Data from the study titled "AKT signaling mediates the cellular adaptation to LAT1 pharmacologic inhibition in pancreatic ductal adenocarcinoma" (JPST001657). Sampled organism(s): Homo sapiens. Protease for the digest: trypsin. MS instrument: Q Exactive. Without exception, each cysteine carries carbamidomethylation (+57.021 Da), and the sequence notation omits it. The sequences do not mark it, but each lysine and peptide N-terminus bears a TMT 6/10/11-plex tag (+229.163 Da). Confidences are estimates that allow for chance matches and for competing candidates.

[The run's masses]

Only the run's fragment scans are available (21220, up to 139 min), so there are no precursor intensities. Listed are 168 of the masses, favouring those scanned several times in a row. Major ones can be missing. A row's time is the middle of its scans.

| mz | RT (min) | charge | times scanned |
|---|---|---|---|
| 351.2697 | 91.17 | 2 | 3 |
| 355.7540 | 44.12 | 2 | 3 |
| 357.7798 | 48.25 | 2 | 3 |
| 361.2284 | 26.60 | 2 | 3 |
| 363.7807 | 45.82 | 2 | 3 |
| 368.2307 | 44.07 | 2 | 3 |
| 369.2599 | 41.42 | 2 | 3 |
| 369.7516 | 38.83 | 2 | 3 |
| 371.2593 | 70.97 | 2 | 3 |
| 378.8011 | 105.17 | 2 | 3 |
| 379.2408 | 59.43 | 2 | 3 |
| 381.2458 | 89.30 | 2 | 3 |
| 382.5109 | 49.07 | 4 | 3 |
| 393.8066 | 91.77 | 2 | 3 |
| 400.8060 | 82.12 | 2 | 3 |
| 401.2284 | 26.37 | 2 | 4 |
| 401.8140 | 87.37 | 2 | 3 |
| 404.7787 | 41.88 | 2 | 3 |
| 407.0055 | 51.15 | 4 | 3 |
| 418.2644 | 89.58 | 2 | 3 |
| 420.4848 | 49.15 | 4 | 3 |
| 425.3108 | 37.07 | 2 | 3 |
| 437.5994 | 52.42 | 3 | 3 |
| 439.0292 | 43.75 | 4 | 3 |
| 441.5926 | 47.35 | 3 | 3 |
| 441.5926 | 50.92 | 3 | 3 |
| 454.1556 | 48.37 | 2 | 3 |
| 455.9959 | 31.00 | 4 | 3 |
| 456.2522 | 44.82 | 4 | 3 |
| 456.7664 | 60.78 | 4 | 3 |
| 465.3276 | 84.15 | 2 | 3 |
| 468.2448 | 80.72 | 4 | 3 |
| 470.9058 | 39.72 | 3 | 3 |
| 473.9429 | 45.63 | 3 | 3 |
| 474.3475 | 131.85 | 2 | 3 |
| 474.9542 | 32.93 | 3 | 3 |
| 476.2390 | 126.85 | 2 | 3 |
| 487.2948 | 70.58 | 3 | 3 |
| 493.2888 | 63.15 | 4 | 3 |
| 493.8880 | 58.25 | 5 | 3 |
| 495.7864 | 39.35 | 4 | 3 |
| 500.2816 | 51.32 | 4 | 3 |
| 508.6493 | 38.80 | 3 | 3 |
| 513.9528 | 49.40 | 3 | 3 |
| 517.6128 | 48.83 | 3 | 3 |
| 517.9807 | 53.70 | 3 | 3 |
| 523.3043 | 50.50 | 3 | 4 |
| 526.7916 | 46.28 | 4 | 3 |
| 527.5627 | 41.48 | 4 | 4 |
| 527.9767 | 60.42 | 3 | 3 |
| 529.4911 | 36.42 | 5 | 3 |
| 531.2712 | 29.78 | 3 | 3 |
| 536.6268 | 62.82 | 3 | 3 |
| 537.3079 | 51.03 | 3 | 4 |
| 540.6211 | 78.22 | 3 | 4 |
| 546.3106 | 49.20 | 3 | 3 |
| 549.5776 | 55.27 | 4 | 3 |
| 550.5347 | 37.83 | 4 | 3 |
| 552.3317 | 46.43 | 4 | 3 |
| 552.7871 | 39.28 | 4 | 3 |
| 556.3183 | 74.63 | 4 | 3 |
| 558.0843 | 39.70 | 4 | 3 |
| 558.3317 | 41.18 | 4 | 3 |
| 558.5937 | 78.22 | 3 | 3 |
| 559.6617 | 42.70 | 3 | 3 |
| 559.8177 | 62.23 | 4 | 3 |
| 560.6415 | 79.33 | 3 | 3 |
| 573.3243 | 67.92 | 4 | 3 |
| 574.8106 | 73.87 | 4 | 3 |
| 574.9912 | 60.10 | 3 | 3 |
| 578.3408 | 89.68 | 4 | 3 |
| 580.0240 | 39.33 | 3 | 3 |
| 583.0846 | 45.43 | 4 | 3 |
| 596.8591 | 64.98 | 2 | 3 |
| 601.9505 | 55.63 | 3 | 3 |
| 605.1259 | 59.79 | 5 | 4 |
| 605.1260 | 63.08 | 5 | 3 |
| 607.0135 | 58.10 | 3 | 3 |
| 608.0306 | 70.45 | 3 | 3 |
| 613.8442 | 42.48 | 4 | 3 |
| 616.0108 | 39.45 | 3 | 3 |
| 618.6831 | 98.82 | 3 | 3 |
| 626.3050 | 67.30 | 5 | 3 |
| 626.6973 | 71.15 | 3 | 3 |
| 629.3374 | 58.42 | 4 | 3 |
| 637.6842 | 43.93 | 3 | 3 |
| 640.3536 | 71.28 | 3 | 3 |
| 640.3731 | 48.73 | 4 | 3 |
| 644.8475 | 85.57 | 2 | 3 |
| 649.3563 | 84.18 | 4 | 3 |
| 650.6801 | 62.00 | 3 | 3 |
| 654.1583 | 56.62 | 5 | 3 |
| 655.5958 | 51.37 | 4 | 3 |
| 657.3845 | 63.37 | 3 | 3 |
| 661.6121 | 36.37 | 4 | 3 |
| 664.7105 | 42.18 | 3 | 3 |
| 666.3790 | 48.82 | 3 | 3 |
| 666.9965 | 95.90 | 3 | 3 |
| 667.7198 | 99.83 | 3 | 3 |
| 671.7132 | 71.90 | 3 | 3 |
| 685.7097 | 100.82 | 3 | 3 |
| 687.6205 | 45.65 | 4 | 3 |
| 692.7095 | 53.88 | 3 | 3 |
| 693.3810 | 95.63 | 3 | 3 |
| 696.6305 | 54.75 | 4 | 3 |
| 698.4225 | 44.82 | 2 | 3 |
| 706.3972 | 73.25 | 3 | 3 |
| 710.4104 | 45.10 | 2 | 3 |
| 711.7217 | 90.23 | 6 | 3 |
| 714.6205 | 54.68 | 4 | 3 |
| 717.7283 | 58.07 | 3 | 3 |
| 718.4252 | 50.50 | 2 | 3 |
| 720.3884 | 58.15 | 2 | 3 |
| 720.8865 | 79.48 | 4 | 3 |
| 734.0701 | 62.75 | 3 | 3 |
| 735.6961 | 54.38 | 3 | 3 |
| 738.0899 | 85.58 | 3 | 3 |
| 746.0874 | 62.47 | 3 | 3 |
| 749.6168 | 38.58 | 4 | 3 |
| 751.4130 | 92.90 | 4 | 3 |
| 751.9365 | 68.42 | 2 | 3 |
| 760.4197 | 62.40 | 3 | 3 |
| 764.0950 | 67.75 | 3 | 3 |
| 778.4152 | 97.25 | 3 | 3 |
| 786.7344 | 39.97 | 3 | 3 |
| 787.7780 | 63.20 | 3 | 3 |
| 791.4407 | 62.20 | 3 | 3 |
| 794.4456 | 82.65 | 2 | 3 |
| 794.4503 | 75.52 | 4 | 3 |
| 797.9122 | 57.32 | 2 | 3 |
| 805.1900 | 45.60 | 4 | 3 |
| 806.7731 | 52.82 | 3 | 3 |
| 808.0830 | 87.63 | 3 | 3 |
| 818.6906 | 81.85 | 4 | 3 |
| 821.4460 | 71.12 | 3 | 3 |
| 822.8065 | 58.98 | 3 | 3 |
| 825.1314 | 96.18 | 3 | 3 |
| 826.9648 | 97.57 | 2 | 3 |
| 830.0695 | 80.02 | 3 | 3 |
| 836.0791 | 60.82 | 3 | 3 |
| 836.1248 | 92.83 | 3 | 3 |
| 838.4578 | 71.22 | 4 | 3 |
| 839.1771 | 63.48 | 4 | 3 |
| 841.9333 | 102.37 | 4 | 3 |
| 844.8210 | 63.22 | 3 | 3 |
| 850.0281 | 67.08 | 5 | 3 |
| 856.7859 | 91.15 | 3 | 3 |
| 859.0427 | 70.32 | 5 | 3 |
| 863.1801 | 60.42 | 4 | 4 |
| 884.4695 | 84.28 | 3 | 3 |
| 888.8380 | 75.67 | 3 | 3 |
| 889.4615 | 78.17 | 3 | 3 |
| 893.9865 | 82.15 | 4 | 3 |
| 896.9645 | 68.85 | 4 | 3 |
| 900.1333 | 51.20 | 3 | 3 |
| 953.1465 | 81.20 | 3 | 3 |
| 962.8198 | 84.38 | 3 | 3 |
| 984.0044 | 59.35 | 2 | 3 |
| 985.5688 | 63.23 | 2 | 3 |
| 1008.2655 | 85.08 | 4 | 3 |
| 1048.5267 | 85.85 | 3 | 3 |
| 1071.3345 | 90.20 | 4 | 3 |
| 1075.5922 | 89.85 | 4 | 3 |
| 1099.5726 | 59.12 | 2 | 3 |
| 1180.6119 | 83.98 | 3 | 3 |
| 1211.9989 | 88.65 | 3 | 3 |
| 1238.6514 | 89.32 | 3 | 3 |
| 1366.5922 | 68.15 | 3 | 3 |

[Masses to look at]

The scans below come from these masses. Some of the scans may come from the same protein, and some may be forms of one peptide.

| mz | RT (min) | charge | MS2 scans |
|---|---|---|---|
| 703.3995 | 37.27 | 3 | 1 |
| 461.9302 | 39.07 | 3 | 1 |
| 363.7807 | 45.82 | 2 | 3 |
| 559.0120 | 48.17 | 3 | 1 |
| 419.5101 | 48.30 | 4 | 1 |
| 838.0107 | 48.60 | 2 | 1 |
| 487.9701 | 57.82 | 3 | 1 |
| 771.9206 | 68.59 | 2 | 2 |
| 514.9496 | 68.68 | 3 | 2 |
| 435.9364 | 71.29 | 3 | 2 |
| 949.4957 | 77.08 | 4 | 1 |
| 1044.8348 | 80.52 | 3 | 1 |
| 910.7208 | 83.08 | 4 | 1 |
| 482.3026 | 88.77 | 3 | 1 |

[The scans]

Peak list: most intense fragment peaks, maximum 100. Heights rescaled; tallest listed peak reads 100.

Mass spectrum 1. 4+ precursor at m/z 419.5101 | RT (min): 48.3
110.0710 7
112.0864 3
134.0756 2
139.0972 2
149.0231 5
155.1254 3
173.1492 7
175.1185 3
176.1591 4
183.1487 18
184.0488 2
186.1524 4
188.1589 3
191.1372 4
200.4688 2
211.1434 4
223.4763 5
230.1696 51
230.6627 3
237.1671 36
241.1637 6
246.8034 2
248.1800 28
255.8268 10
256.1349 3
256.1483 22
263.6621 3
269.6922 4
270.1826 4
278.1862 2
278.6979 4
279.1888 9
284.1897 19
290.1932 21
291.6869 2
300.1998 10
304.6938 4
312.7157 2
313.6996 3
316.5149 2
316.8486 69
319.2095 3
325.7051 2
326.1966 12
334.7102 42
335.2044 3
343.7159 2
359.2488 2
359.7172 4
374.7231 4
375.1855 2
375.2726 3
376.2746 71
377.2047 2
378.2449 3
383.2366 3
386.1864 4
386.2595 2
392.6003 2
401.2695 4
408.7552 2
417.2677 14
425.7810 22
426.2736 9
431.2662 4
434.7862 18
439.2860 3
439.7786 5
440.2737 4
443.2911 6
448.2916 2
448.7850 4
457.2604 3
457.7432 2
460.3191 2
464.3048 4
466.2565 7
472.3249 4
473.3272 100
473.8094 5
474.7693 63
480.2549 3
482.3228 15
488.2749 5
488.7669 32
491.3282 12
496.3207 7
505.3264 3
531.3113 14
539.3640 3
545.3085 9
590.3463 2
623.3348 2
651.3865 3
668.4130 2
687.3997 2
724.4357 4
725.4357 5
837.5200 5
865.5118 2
First choice: GRRS(ph)PILLPK
Match probability: 0.99
Next best: -
From: Protein bicaudal D homolog 2 (BICD2, Q8TD16)
Fragment matches:
mz,ion
112.0864,Imm-R-NH3
200.4688,b3+++
230.1696,tag ion
237.1671,y2++
256.1349,b4+++
291.6869,b3-NH3++
300.1998,b3++
334.7102,b4-H3PO4++
359.2488,y1-NH3+
375.1855,b4-NH3++
376.2746,y1+
383.2366,b5-H3PO4++
439.7786,b6-H3PO4++
443.2911,b2+
473.3272,y2+
480.2549,b6-NH3++
488.7669,b6++
496.3207,b7-H3PO4++
545.3085,b7++
668.4130,b4-H3PO4+

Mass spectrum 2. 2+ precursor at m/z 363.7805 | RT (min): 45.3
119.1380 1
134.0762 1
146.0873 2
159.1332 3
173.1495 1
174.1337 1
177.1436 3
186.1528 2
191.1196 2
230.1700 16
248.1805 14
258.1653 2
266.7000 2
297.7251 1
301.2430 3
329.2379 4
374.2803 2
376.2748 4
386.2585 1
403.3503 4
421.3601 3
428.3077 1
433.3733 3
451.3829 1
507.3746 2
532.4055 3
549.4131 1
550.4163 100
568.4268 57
First choice: no peptide assigned

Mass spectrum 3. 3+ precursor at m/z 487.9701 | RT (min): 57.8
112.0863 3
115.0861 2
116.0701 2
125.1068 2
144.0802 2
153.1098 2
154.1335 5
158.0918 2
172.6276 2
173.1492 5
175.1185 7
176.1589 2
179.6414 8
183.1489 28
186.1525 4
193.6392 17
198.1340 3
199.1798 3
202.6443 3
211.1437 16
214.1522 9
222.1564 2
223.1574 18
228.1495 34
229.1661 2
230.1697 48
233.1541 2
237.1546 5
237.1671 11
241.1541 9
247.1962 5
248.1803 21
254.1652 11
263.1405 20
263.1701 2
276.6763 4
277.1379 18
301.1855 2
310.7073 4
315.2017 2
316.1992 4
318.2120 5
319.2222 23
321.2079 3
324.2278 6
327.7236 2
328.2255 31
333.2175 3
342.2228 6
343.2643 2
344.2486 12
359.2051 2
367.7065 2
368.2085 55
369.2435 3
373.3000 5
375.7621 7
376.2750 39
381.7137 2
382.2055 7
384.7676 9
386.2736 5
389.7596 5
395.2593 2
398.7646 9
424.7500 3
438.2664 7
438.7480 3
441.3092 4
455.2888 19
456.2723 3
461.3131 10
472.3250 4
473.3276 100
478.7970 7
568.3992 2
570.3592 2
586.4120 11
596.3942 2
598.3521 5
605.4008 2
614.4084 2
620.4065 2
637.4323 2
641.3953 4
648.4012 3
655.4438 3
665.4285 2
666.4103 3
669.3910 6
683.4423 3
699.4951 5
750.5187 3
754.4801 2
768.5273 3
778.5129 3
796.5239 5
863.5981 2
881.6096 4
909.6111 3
Relative to scan 1, this peptide measures about 213.12 Da lighter. The peaks in common include that scan's y1+, y2+ and y2++. Moved by the same mass, divided by the ion's charge: that scan's b3++ to 193.6392 (b1++ here), b6++ to 382.2055 (b4++ here), b7++ to 438.7480 (b5++ here).
First choice: RS(ph)PILLPK
Match probability: 0.99
Next best: -
From: Protein bicaudal D homolog 2 (BICD2, Q8TD16)
Fragment matches:
mz,ion
112.0863,Imm-R-NH3
193.6392,b1++
228.1495,b2-H3PO4++
230.1697,tag ion
237.1671,y2++
276.6763,b3-H3PO4++
277.1379,b2++
324.2278,internal-PIL
333.2175,b4-H3PO4++
376.2750,y1+
382.2055,b4++
386.2736,b1+
389.7596,b5-H3PO4++
438.7480,b5++
455.2888,b2-H3PO4+
473.3276,y2+
568.3992,y3-H2O+
586.4120,y3+
665.4285,b4-H3PO4+
699.4951,y4+
778.5129,b5-H3PO4+

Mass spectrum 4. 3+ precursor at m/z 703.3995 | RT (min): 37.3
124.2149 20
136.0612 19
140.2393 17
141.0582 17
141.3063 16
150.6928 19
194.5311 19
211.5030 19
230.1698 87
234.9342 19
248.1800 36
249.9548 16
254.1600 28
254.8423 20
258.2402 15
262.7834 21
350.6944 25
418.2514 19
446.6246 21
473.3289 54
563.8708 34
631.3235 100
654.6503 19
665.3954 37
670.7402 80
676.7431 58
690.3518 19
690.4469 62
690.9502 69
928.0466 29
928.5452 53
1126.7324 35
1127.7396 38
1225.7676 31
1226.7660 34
First choice: STSGS(ph)PRPAGAKPK
Match probability: 0.85
Next best: another sequence or form (confidence 0.15)
From: Isoform 2 of Histone deacetylase complex subunit SAP130 (SAP130, Q9H0E3-2)
Fragment matches:
mz,ion
230.1698,tag ion
418.2514,b2+
473.3289,y2+
563.8708,y7++
631.3235,b5-H3PO4+
670.7402,prec-H3PO4+++
690.4469,y9++
690.9502,y9++ iso1
1126.7324,y7+
1127.7396,y7+ iso1

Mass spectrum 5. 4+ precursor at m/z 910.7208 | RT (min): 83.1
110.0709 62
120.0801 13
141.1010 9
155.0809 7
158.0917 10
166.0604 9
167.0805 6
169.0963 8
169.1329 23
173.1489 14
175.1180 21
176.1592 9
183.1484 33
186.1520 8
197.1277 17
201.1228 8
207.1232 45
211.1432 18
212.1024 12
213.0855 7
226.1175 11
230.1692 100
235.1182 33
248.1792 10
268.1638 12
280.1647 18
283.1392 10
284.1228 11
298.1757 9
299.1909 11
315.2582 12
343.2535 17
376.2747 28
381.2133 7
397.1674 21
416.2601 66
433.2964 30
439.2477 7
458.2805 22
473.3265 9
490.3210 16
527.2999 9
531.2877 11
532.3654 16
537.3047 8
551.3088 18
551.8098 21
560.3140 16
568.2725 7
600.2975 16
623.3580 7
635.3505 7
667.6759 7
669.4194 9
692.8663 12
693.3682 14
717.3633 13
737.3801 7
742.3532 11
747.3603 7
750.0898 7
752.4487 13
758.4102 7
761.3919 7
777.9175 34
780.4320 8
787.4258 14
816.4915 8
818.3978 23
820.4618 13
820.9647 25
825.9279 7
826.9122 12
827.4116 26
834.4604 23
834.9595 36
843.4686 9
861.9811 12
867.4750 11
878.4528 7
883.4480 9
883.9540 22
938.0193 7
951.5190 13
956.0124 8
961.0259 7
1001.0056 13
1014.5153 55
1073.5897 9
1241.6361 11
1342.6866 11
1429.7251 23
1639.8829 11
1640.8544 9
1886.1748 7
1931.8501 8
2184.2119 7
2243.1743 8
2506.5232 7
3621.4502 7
First choice: LDS(ph)CGKPGELGLPHPLSTGGLPVASEDGALR with an M+1 precursor
Match probability: 0.99
Next best: -
From: Solute carrier family 41 member 3 (SLC41A3, Q96GZ6)
Fragment matches:
mz,ion
110.0709,Imm-H
158.0917,y1-NH3+
175.1180,y1+
230.1692,tag ion
268.1638,internal-GLP
280.1647,internal-PLS-H2O
284.1228,internal-PGE
298.1757,internal-PLS
315.2582,a1+
343.2535,b1+
416.2601,y4+
458.2805,b2+
527.2999,b3-H3PO4+
531.2877,y5+
551.3088,b6-H3PO4++
551.8098,b6-H3PO4++ iso1
600.2975,b6++
692.8663,b9-H3PO4++
693.3682,b9-H3PO4++ iso1
737.3801,b16+++
747.3603,y7+
777.9175,b11-H3PO4++
818.3978,y8+
826.9122,b11++
827.4116,b11++ iso1
834.4604,b12-H3PO4++
834.9595,b12-H3PO4++ iso1
883.4480,b12++
883.9540,b12++ iso1
951.5190,b14-H3PO4++
1014.5153,y10+
1241.6361,y13+
1342.6866,y14+
1429.7251,y15+

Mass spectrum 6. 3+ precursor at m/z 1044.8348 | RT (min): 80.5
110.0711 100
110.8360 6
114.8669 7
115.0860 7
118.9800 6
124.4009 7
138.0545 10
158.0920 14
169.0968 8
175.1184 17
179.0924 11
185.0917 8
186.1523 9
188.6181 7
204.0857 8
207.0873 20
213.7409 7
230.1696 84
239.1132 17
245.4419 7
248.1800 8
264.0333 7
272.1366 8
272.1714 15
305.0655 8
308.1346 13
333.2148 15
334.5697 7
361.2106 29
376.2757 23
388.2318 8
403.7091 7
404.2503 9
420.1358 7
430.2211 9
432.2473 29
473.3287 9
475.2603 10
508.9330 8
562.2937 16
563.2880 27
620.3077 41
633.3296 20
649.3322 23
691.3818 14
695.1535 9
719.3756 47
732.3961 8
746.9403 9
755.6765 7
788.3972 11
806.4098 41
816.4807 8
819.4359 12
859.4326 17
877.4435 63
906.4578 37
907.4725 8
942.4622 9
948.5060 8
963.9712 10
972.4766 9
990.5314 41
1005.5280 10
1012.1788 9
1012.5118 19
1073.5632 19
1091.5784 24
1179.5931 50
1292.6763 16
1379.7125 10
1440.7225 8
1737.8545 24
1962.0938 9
First choice: MAMGVSALTHS(ph)PSSSSISSVSSVASSVGGR
Match probability: 0.99
Next best: -
From: CAP-Gly domain-containing linker protein 2 (CLIP2, Q9UDT6)
Fragment matches:
mz,ion
110.0711,Imm-H
158.0920,y1-NH3+
175.1184,y1+
185.0917,internal-PS
230.1696,tag ion
239.1132,internal-TH
272.1366,y3-NH3+
305.0655,internal-HS(ph)
333.2148,a1+
361.2106,b1+
388.2318,y4+
404.2503,a2+
432.2473,b2+
475.2603,y5+
562.2937,y6+
563.2880,b3+
620.3077,b4+
633.3296,y7+
649.3322,b11-H3PO4++
691.3818,a5+
719.3756,b5+
732.3961,y8+
788.3972,b6-H2O+
806.4098,b6+
819.4359,y9+
859.4326,b7-H2O+
877.4435,b7+
906.4578,y10+
972.4766,y21-H3PO4++
990.5314,b8+
1005.5280,y11+
1012.1788,prec-H3PO4+++
1012.5118,prec-H3PO4+++ iso1
1073.5632,b9-H2O+
1091.5784,b9+
1179.5931,y13+
1292.6763,y14+
1379.7125,y15+
1737.8545,y19+

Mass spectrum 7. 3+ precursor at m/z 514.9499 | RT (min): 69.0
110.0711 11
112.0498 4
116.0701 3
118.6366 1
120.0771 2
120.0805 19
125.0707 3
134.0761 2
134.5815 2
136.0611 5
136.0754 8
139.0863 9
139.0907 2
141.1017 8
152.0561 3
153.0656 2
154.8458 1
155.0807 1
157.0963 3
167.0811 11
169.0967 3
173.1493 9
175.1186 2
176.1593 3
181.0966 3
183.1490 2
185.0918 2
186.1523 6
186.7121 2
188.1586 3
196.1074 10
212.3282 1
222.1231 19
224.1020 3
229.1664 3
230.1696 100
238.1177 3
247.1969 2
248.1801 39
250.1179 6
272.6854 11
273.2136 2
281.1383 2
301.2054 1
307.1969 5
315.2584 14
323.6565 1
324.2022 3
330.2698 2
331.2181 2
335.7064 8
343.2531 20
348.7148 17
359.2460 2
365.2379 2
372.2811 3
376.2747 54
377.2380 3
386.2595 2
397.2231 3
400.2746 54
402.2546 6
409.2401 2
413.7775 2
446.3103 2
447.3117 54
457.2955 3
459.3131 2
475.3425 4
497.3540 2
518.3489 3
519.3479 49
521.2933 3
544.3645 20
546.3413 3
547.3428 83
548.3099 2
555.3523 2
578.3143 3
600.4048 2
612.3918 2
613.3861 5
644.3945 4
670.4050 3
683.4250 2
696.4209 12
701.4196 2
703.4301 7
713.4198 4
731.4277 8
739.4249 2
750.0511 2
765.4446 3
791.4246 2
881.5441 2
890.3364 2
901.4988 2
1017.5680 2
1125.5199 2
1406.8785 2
First choice: IGFPSTS(ph)PAK
Match probability: 0.95
Next best: -
From: CAP-Gly domain-containing linker protein 2 (CLIP2, Q9UDT6)
Fragment matches:
mz,ion
120.0805,Imm-F
141.1017,internal-PA-CO
157.0963,internal-PS-CO
167.0811,internal-PS-H2O
169.0967,internal-PA
185.0918,internal-PS
230.1696,tag ion
272.6854,y3++
307.1969,y4-H3PO4++
315.2584,a1+
343.2531,b1+
359.2460,y1-NH3+
372.2811,a2+
376.2747,y1+
400.2746,b2+
447.3117,y2+
519.3479,a3+
544.3645,y3+
547.3428,b3+
613.3861,y4-H3PO4+
644.3945,b4+
703.4301,a5+
713.4198,b5-H2O+
731.4277,b5+
901.4988,b7-H3PO4+

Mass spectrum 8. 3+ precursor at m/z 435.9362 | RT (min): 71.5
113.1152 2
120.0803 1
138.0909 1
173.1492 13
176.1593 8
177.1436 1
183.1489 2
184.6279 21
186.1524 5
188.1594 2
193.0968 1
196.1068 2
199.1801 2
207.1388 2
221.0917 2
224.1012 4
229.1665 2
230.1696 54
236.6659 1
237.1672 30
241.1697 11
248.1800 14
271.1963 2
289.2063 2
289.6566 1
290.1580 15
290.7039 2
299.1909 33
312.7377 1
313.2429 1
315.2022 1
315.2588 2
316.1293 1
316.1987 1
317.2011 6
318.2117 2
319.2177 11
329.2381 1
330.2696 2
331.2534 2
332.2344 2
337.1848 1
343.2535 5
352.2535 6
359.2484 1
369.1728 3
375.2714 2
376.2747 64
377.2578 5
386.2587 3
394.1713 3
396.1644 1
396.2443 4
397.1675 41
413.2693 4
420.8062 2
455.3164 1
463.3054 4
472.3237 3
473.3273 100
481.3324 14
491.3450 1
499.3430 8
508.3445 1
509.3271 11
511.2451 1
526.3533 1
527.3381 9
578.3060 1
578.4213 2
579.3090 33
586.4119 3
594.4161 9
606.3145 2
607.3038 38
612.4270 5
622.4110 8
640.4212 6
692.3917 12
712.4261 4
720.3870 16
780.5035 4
Against scan 3, this peptide measures about 156.10 Da lighter. The peaks in common include scan 3's y1+, y2+, y2++ and y3+.
First choice: S(ph)PILLPK
Match probability: 0.99
Next best: -
From: Protein bicaudal D homolog 2 (BICD2, Q8TD16)
Fragment matches:
mz,ion
230.1696,tag ion
237.1672,y2++
359.2484,y1-NH3+
369.1728,a1+
376.2747,y1+
396.2443,b2-H3PO4+
397.1675,b1+
455.3164,y6++
473.3273,y2+
509.3271,b3-H3PO4+
579.3090,a3+
586.4119,y3+
607.3038,b3+
622.4110,b4-H3PO4+
692.3917,a4+
720.3870,b4+

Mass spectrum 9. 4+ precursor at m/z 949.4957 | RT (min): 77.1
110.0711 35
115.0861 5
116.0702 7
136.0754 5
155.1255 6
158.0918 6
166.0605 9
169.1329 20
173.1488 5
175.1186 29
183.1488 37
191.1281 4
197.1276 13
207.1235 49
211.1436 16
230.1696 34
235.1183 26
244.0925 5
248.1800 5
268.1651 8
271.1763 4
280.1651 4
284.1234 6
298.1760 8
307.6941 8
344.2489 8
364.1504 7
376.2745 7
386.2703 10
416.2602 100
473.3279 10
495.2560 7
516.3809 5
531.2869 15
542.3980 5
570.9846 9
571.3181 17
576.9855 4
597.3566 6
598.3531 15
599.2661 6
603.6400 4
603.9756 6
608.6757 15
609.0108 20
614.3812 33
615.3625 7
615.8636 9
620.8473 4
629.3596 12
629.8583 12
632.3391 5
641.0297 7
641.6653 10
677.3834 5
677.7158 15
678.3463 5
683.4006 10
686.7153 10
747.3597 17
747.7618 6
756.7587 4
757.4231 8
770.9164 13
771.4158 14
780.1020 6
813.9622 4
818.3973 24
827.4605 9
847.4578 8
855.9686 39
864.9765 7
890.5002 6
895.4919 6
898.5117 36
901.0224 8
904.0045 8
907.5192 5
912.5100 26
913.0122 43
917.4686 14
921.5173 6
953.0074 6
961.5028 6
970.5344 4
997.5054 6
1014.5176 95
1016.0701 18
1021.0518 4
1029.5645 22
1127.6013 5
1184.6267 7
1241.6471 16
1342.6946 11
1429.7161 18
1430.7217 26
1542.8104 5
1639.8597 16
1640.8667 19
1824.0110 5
First choice: RLDS(ph)CGKPGELGLPHPLSTGGLPVASEDGALR
Match probability: 0.99
Next best: -
From: Solute carrier family 41 member 3 (SLC41A3, Q96GZ6)
Fragment matches:
mz,ion
110.0711,Imm-H
158.0918,y1-NH3+
169.1329,internal-PV-CO
175.1186,y1+
183.1488,internal-LP-CO
197.1276,internal-PV
207.1235,internal-PH-CO
211.1436,internal-LP
230.1696,tag ion
235.1183,internal-PH
244.0925,internal-DGA
268.1651,internal-GLP
271.1763,y2-NH3+
280.1651,internal-PLS-H2O
284.1234,internal-PGE
298.1760,internal-PLS
307.6941,b3++
386.2703,b1+
416.2602,y4+
531.2869,y5+
597.3566,b3-NH3+
599.2661,internal-PVASED
603.6400,b12+++
603.9756,b12+++ iso1
614.3812,b3+
629.3596,b7-H3PO4++
629.8583,b7-H3PO4++ iso1
678.3463,b7++
683.4006,b4-H3PO4+
747.3597,y7+
770.9164,b10-H3PO4++
771.4158,b10-H3PO4++ iso1
818.3973,y8+
827.4605,b11-H3PO4++
855.9686,b12-H3PO4++
912.5100,b13-H3PO4++
913.0122,b13-H3PO4++ iso1
917.4686,y9+
961.5028,b13++
1014.5176,y10+
1029.5645,b15-H3PO4++
1127.6013,y11+
1184.6267,y12+
1241.6471,y13+
1342.6946,y14+
1429.7161,y15+
1430.7217,y15+ iso1
1542.8104,y16+
1639.8597,y17+
1640.8667,y17+ iso1
1824.0110,b13-H3PO4+

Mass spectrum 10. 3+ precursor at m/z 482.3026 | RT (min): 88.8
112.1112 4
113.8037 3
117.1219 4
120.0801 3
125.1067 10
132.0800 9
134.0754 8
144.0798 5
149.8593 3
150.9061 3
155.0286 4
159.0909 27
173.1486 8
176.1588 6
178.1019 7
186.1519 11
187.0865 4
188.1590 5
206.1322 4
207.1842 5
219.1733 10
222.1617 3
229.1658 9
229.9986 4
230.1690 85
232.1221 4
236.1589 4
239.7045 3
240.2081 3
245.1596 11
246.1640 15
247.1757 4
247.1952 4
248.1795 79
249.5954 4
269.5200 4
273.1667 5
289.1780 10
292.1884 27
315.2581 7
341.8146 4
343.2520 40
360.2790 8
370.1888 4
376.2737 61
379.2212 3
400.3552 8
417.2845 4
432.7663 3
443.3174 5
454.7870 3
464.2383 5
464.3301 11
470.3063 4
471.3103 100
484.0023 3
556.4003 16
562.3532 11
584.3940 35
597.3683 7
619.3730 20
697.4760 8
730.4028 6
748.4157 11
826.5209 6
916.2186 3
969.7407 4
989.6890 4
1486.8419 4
First choice: IQILEGWK
Match probability: 0.99
Next best: -
From: NAD(P)H dehydrogenase [quinone] 1 (NQO1, P15559)
Fragment matches:
mz,ion
159.0909,Imm-W
230.1690,tag ion
273.1667,y2-NH3++
315.2581,a1+
343.2520,b1+
376.2737,y1+
443.3174,a2+
471.3103,b2+
556.4003,a3+
562.3532,y2+
584.3940,b3+
619.3730,y3+
697.4760,b4+
730.4028,y4-H2O+
748.4157,y4+
826.5209,b5+

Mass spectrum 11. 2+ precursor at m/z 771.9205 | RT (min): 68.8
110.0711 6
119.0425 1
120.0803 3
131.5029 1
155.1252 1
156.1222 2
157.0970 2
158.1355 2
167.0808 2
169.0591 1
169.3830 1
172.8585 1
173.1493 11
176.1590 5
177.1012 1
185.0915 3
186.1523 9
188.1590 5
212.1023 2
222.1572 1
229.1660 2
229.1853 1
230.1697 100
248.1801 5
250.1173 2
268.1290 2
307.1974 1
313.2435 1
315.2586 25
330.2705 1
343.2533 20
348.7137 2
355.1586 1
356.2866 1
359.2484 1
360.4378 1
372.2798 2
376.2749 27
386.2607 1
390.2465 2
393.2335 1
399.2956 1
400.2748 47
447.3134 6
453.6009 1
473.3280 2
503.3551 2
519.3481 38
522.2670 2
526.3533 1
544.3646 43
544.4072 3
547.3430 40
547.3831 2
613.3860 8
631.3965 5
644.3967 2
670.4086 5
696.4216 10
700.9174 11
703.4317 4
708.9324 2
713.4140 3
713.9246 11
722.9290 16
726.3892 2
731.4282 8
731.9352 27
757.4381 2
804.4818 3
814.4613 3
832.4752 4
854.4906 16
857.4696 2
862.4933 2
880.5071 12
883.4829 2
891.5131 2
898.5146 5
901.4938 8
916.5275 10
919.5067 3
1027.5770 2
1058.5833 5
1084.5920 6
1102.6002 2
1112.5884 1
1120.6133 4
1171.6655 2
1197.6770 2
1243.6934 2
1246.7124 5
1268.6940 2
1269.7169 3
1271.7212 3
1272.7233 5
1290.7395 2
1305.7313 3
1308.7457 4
The same neutral mass as scan 7, in a different charge state and at about the same time. The peaks in common include scan 7's b1+, b2+, b3+, b4+, b5+, y1+, y2+ and y3+.
First choice: IGFPSTS(ph)PAK
Match probability: 0.95
Next best: -
From: CAP-Gly domain-containing linker protein 2 (CLIP2, Q9UDT6)
Fragment matches:
mz,ion
120.0803,Imm-F
157.0970,internal-PS-CO
167.0808,internal-PS-H2O
185.0915,internal-PS
230.1697,tag ion
315.2586,a1+
343.2533,b1+
359.2484,y1-NH3+
372.2798,a2+
376.2749,y1+
400.2748,b2+
447.3134,y2+
519.3481,a3+
526.3533,y3-H2O+
544.3646,y3+
547.3430,b3+
613.3860,y4-H3PO4+
644.3967,b4+
703.4317,a5+
713.4140,b5-H2O+
722.9290,prec-H3PO4++
731.4282,b5+
804.4818,a6+
814.4613,b6-H2O+
832.4752,b6+
898.5146,y7-H3PO4+
901.4938,b7-H3PO4+
1102.6002,y9-H3PO4+

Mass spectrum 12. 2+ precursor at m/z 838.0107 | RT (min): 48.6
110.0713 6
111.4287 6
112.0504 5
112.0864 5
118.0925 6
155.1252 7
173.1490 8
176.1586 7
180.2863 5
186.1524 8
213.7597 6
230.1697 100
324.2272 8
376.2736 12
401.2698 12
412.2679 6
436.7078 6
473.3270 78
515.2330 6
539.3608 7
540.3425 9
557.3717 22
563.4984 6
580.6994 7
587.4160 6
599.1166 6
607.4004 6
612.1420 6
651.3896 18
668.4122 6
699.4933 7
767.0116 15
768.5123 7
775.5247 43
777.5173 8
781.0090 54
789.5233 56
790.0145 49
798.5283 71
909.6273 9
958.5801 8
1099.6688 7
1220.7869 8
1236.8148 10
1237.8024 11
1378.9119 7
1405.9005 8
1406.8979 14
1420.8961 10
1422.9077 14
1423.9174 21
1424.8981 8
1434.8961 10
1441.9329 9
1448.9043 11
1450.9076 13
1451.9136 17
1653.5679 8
Relative to scan 3, the neutral mass is about 213.12 Da heavier. Recurring here: scan 3's y1+, y2+ and y4+.
First choice: GRRS(ph)PILLPK
Match probability: 0.90
Next best: -
From: Protein bicaudal D homolog 2 (BICD2, Q8TD16)
Fragment matches:
mz,ion
112.0864,Imm-R-NH3
230.1697,tag ion
376.2736,y1+
473.3270,y2+
668.4122,b4-H3PO4+
699.4933,y4+
909.6273,y6+

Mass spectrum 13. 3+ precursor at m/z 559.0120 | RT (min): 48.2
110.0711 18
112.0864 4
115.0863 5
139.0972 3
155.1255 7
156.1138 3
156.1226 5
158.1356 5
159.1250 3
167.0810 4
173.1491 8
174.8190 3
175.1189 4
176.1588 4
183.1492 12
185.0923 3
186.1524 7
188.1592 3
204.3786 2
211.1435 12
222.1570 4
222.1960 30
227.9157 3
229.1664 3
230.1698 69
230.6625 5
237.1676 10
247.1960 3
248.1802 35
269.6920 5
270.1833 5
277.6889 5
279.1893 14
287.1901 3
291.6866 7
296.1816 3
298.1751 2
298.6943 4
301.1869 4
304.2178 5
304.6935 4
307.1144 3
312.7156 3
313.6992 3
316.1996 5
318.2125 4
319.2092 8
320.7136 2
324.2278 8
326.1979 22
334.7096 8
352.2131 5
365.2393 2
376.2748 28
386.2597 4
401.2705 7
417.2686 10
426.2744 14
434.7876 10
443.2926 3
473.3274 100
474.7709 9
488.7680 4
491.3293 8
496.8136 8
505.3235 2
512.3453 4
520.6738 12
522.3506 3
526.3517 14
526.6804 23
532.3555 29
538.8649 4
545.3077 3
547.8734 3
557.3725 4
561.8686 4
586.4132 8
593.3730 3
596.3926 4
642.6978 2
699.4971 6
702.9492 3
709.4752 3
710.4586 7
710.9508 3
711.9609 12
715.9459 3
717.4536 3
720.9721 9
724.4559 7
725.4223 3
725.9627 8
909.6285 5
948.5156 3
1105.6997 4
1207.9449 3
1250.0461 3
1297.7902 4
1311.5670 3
Same neutral mass as scan 1, in a different charge state and at about the same time. Shared peaks include scan 1's b2+, b6++, b7++, y1+, y2+ and y2++.
First choice: GRRS(ph)PILLPK
Match probability: 0.99
Next best: -
From: Protein bicaudal D homolog 2 (BICD2, Q8TD16)
Fragment matches:
mz,ion
112.0864,Imm-R-NH3
230.1698,tag ion
237.1676,y2++
287.1901,b1+
291.6866,b3-NH3++
324.2278,internal-PIL
334.7096,b4-H3PO4++
376.2748,y1+
443.2926,b2+
473.3274,y2+
488.7680,b6++
526.3517,prec-H3PO4+++
545.3077,b7++
586.4132,y3+
699.4971,y4+
909.6285,y6+

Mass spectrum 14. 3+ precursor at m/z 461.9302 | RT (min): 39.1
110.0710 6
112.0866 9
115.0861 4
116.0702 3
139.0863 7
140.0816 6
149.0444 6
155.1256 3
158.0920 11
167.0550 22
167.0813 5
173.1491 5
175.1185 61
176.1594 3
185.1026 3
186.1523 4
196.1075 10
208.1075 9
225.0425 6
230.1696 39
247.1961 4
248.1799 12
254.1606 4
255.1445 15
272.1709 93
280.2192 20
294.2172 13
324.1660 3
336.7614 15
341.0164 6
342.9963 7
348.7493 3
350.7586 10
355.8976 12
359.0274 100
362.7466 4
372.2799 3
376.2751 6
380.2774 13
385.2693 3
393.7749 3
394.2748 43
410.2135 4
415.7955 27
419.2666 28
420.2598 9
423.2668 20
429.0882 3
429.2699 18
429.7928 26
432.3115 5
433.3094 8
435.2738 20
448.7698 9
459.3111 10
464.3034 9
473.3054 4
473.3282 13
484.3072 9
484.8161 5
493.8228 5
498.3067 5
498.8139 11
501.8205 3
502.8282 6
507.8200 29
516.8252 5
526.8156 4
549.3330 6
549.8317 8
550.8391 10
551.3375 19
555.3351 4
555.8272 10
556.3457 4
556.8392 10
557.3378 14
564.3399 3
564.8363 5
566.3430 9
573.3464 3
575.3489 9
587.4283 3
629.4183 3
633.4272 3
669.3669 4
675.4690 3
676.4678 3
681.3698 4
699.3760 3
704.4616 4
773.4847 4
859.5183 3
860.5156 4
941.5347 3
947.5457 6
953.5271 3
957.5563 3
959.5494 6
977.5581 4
First choice: KLSASS(ph)PR
Match probability: 0.90
Next best: KLSAS(ph)SPR (confidence 0.05)
From: Zinc finger MYND domain-containing protein 11 (ZMYND11, Q15326)
Fragment matches for the leading candidate:
mz,ion
112.0866,Imm-R-NH3
158.0920,y1-NH3+
175.1185,y1+
230.1696,tag ion
254.1606,y2-H2O+
255.1445,y2-NH3+
272.1709,y2+
294.2172,b1++
350.7586,b2++
385.2693,b3-H2O++
394.2748,b3++
429.2699,prec-H3PO4+++
429.7928,b4++
464.3034,b5-H2O++
473.3054,b5++
507.8200,b6-H3PO4++
556.3457,b7-H3PO4++
587.4283,b1+
699.3760,y7-H3PO4+

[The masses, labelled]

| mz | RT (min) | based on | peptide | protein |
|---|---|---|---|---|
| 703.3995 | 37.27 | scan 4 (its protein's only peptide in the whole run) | STSGS(ph)PRPAGAKPK | SAP130 (rests on one peptide) |
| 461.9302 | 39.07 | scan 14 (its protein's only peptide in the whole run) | KLSASS(ph)PR (site uncertain) | ZMYND11 (rests on one peptide) |
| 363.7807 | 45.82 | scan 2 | unlabelled | - |
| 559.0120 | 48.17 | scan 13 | GRRS(ph)PILLPK | BICD2 |
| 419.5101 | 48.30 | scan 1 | GRRS(ph)PILLPK | BICD2 |
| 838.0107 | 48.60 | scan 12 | GRRS(ph)PILLPK | BICD2 |
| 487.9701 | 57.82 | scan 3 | RS(ph)PILLPK | BICD2 |
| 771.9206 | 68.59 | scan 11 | IGFPSTS(ph)PAK | CLIP2 |
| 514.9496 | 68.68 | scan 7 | IGFPSTS(ph)PAK | CLIP2 |
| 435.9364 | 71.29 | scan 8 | S(ph)PILLPK | BICD2 |
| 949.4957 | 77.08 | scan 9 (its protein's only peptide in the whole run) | RLDS(ph)CGKPGELGLPHPLSTGGLPVASEDGALR | SLC41A3 (rests on one peptide) |
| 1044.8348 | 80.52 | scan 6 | MAMGVSALTHS(ph)PSSSSISSVSSVASSVGGR | CLIP2 |
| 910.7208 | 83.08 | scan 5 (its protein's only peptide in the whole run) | LDS(ph)CGKPGELGLPHPLSTGGLPVASEDGALR with an M+1 precursor | SLC41A3 (rests on one peptide) |
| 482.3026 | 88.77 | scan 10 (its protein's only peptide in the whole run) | IQILEGWK | NQO1 (rests on one peptide) |

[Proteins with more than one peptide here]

- Scans 1, 3, 8, 12 and 13: 3 peptides of Protein bicaudal D homolog 2 (BICD2, Q8TD16). These scans cover residues 579-588 of its 824 residues.
- Scans 5 and 9: 2 peptides of Solute carrier family 41 member 3 (SLC41A3, Q96GZ6). These scans cover residues 10-41 of its 507 residues.
- Scans 6, 7 and 11: 2 peptides of CAP-Gly domain-containing linker protein 2 (CLIP2, Q9UDT6). These scans cover residues 288-297 and 304-333 of its 1046 residues.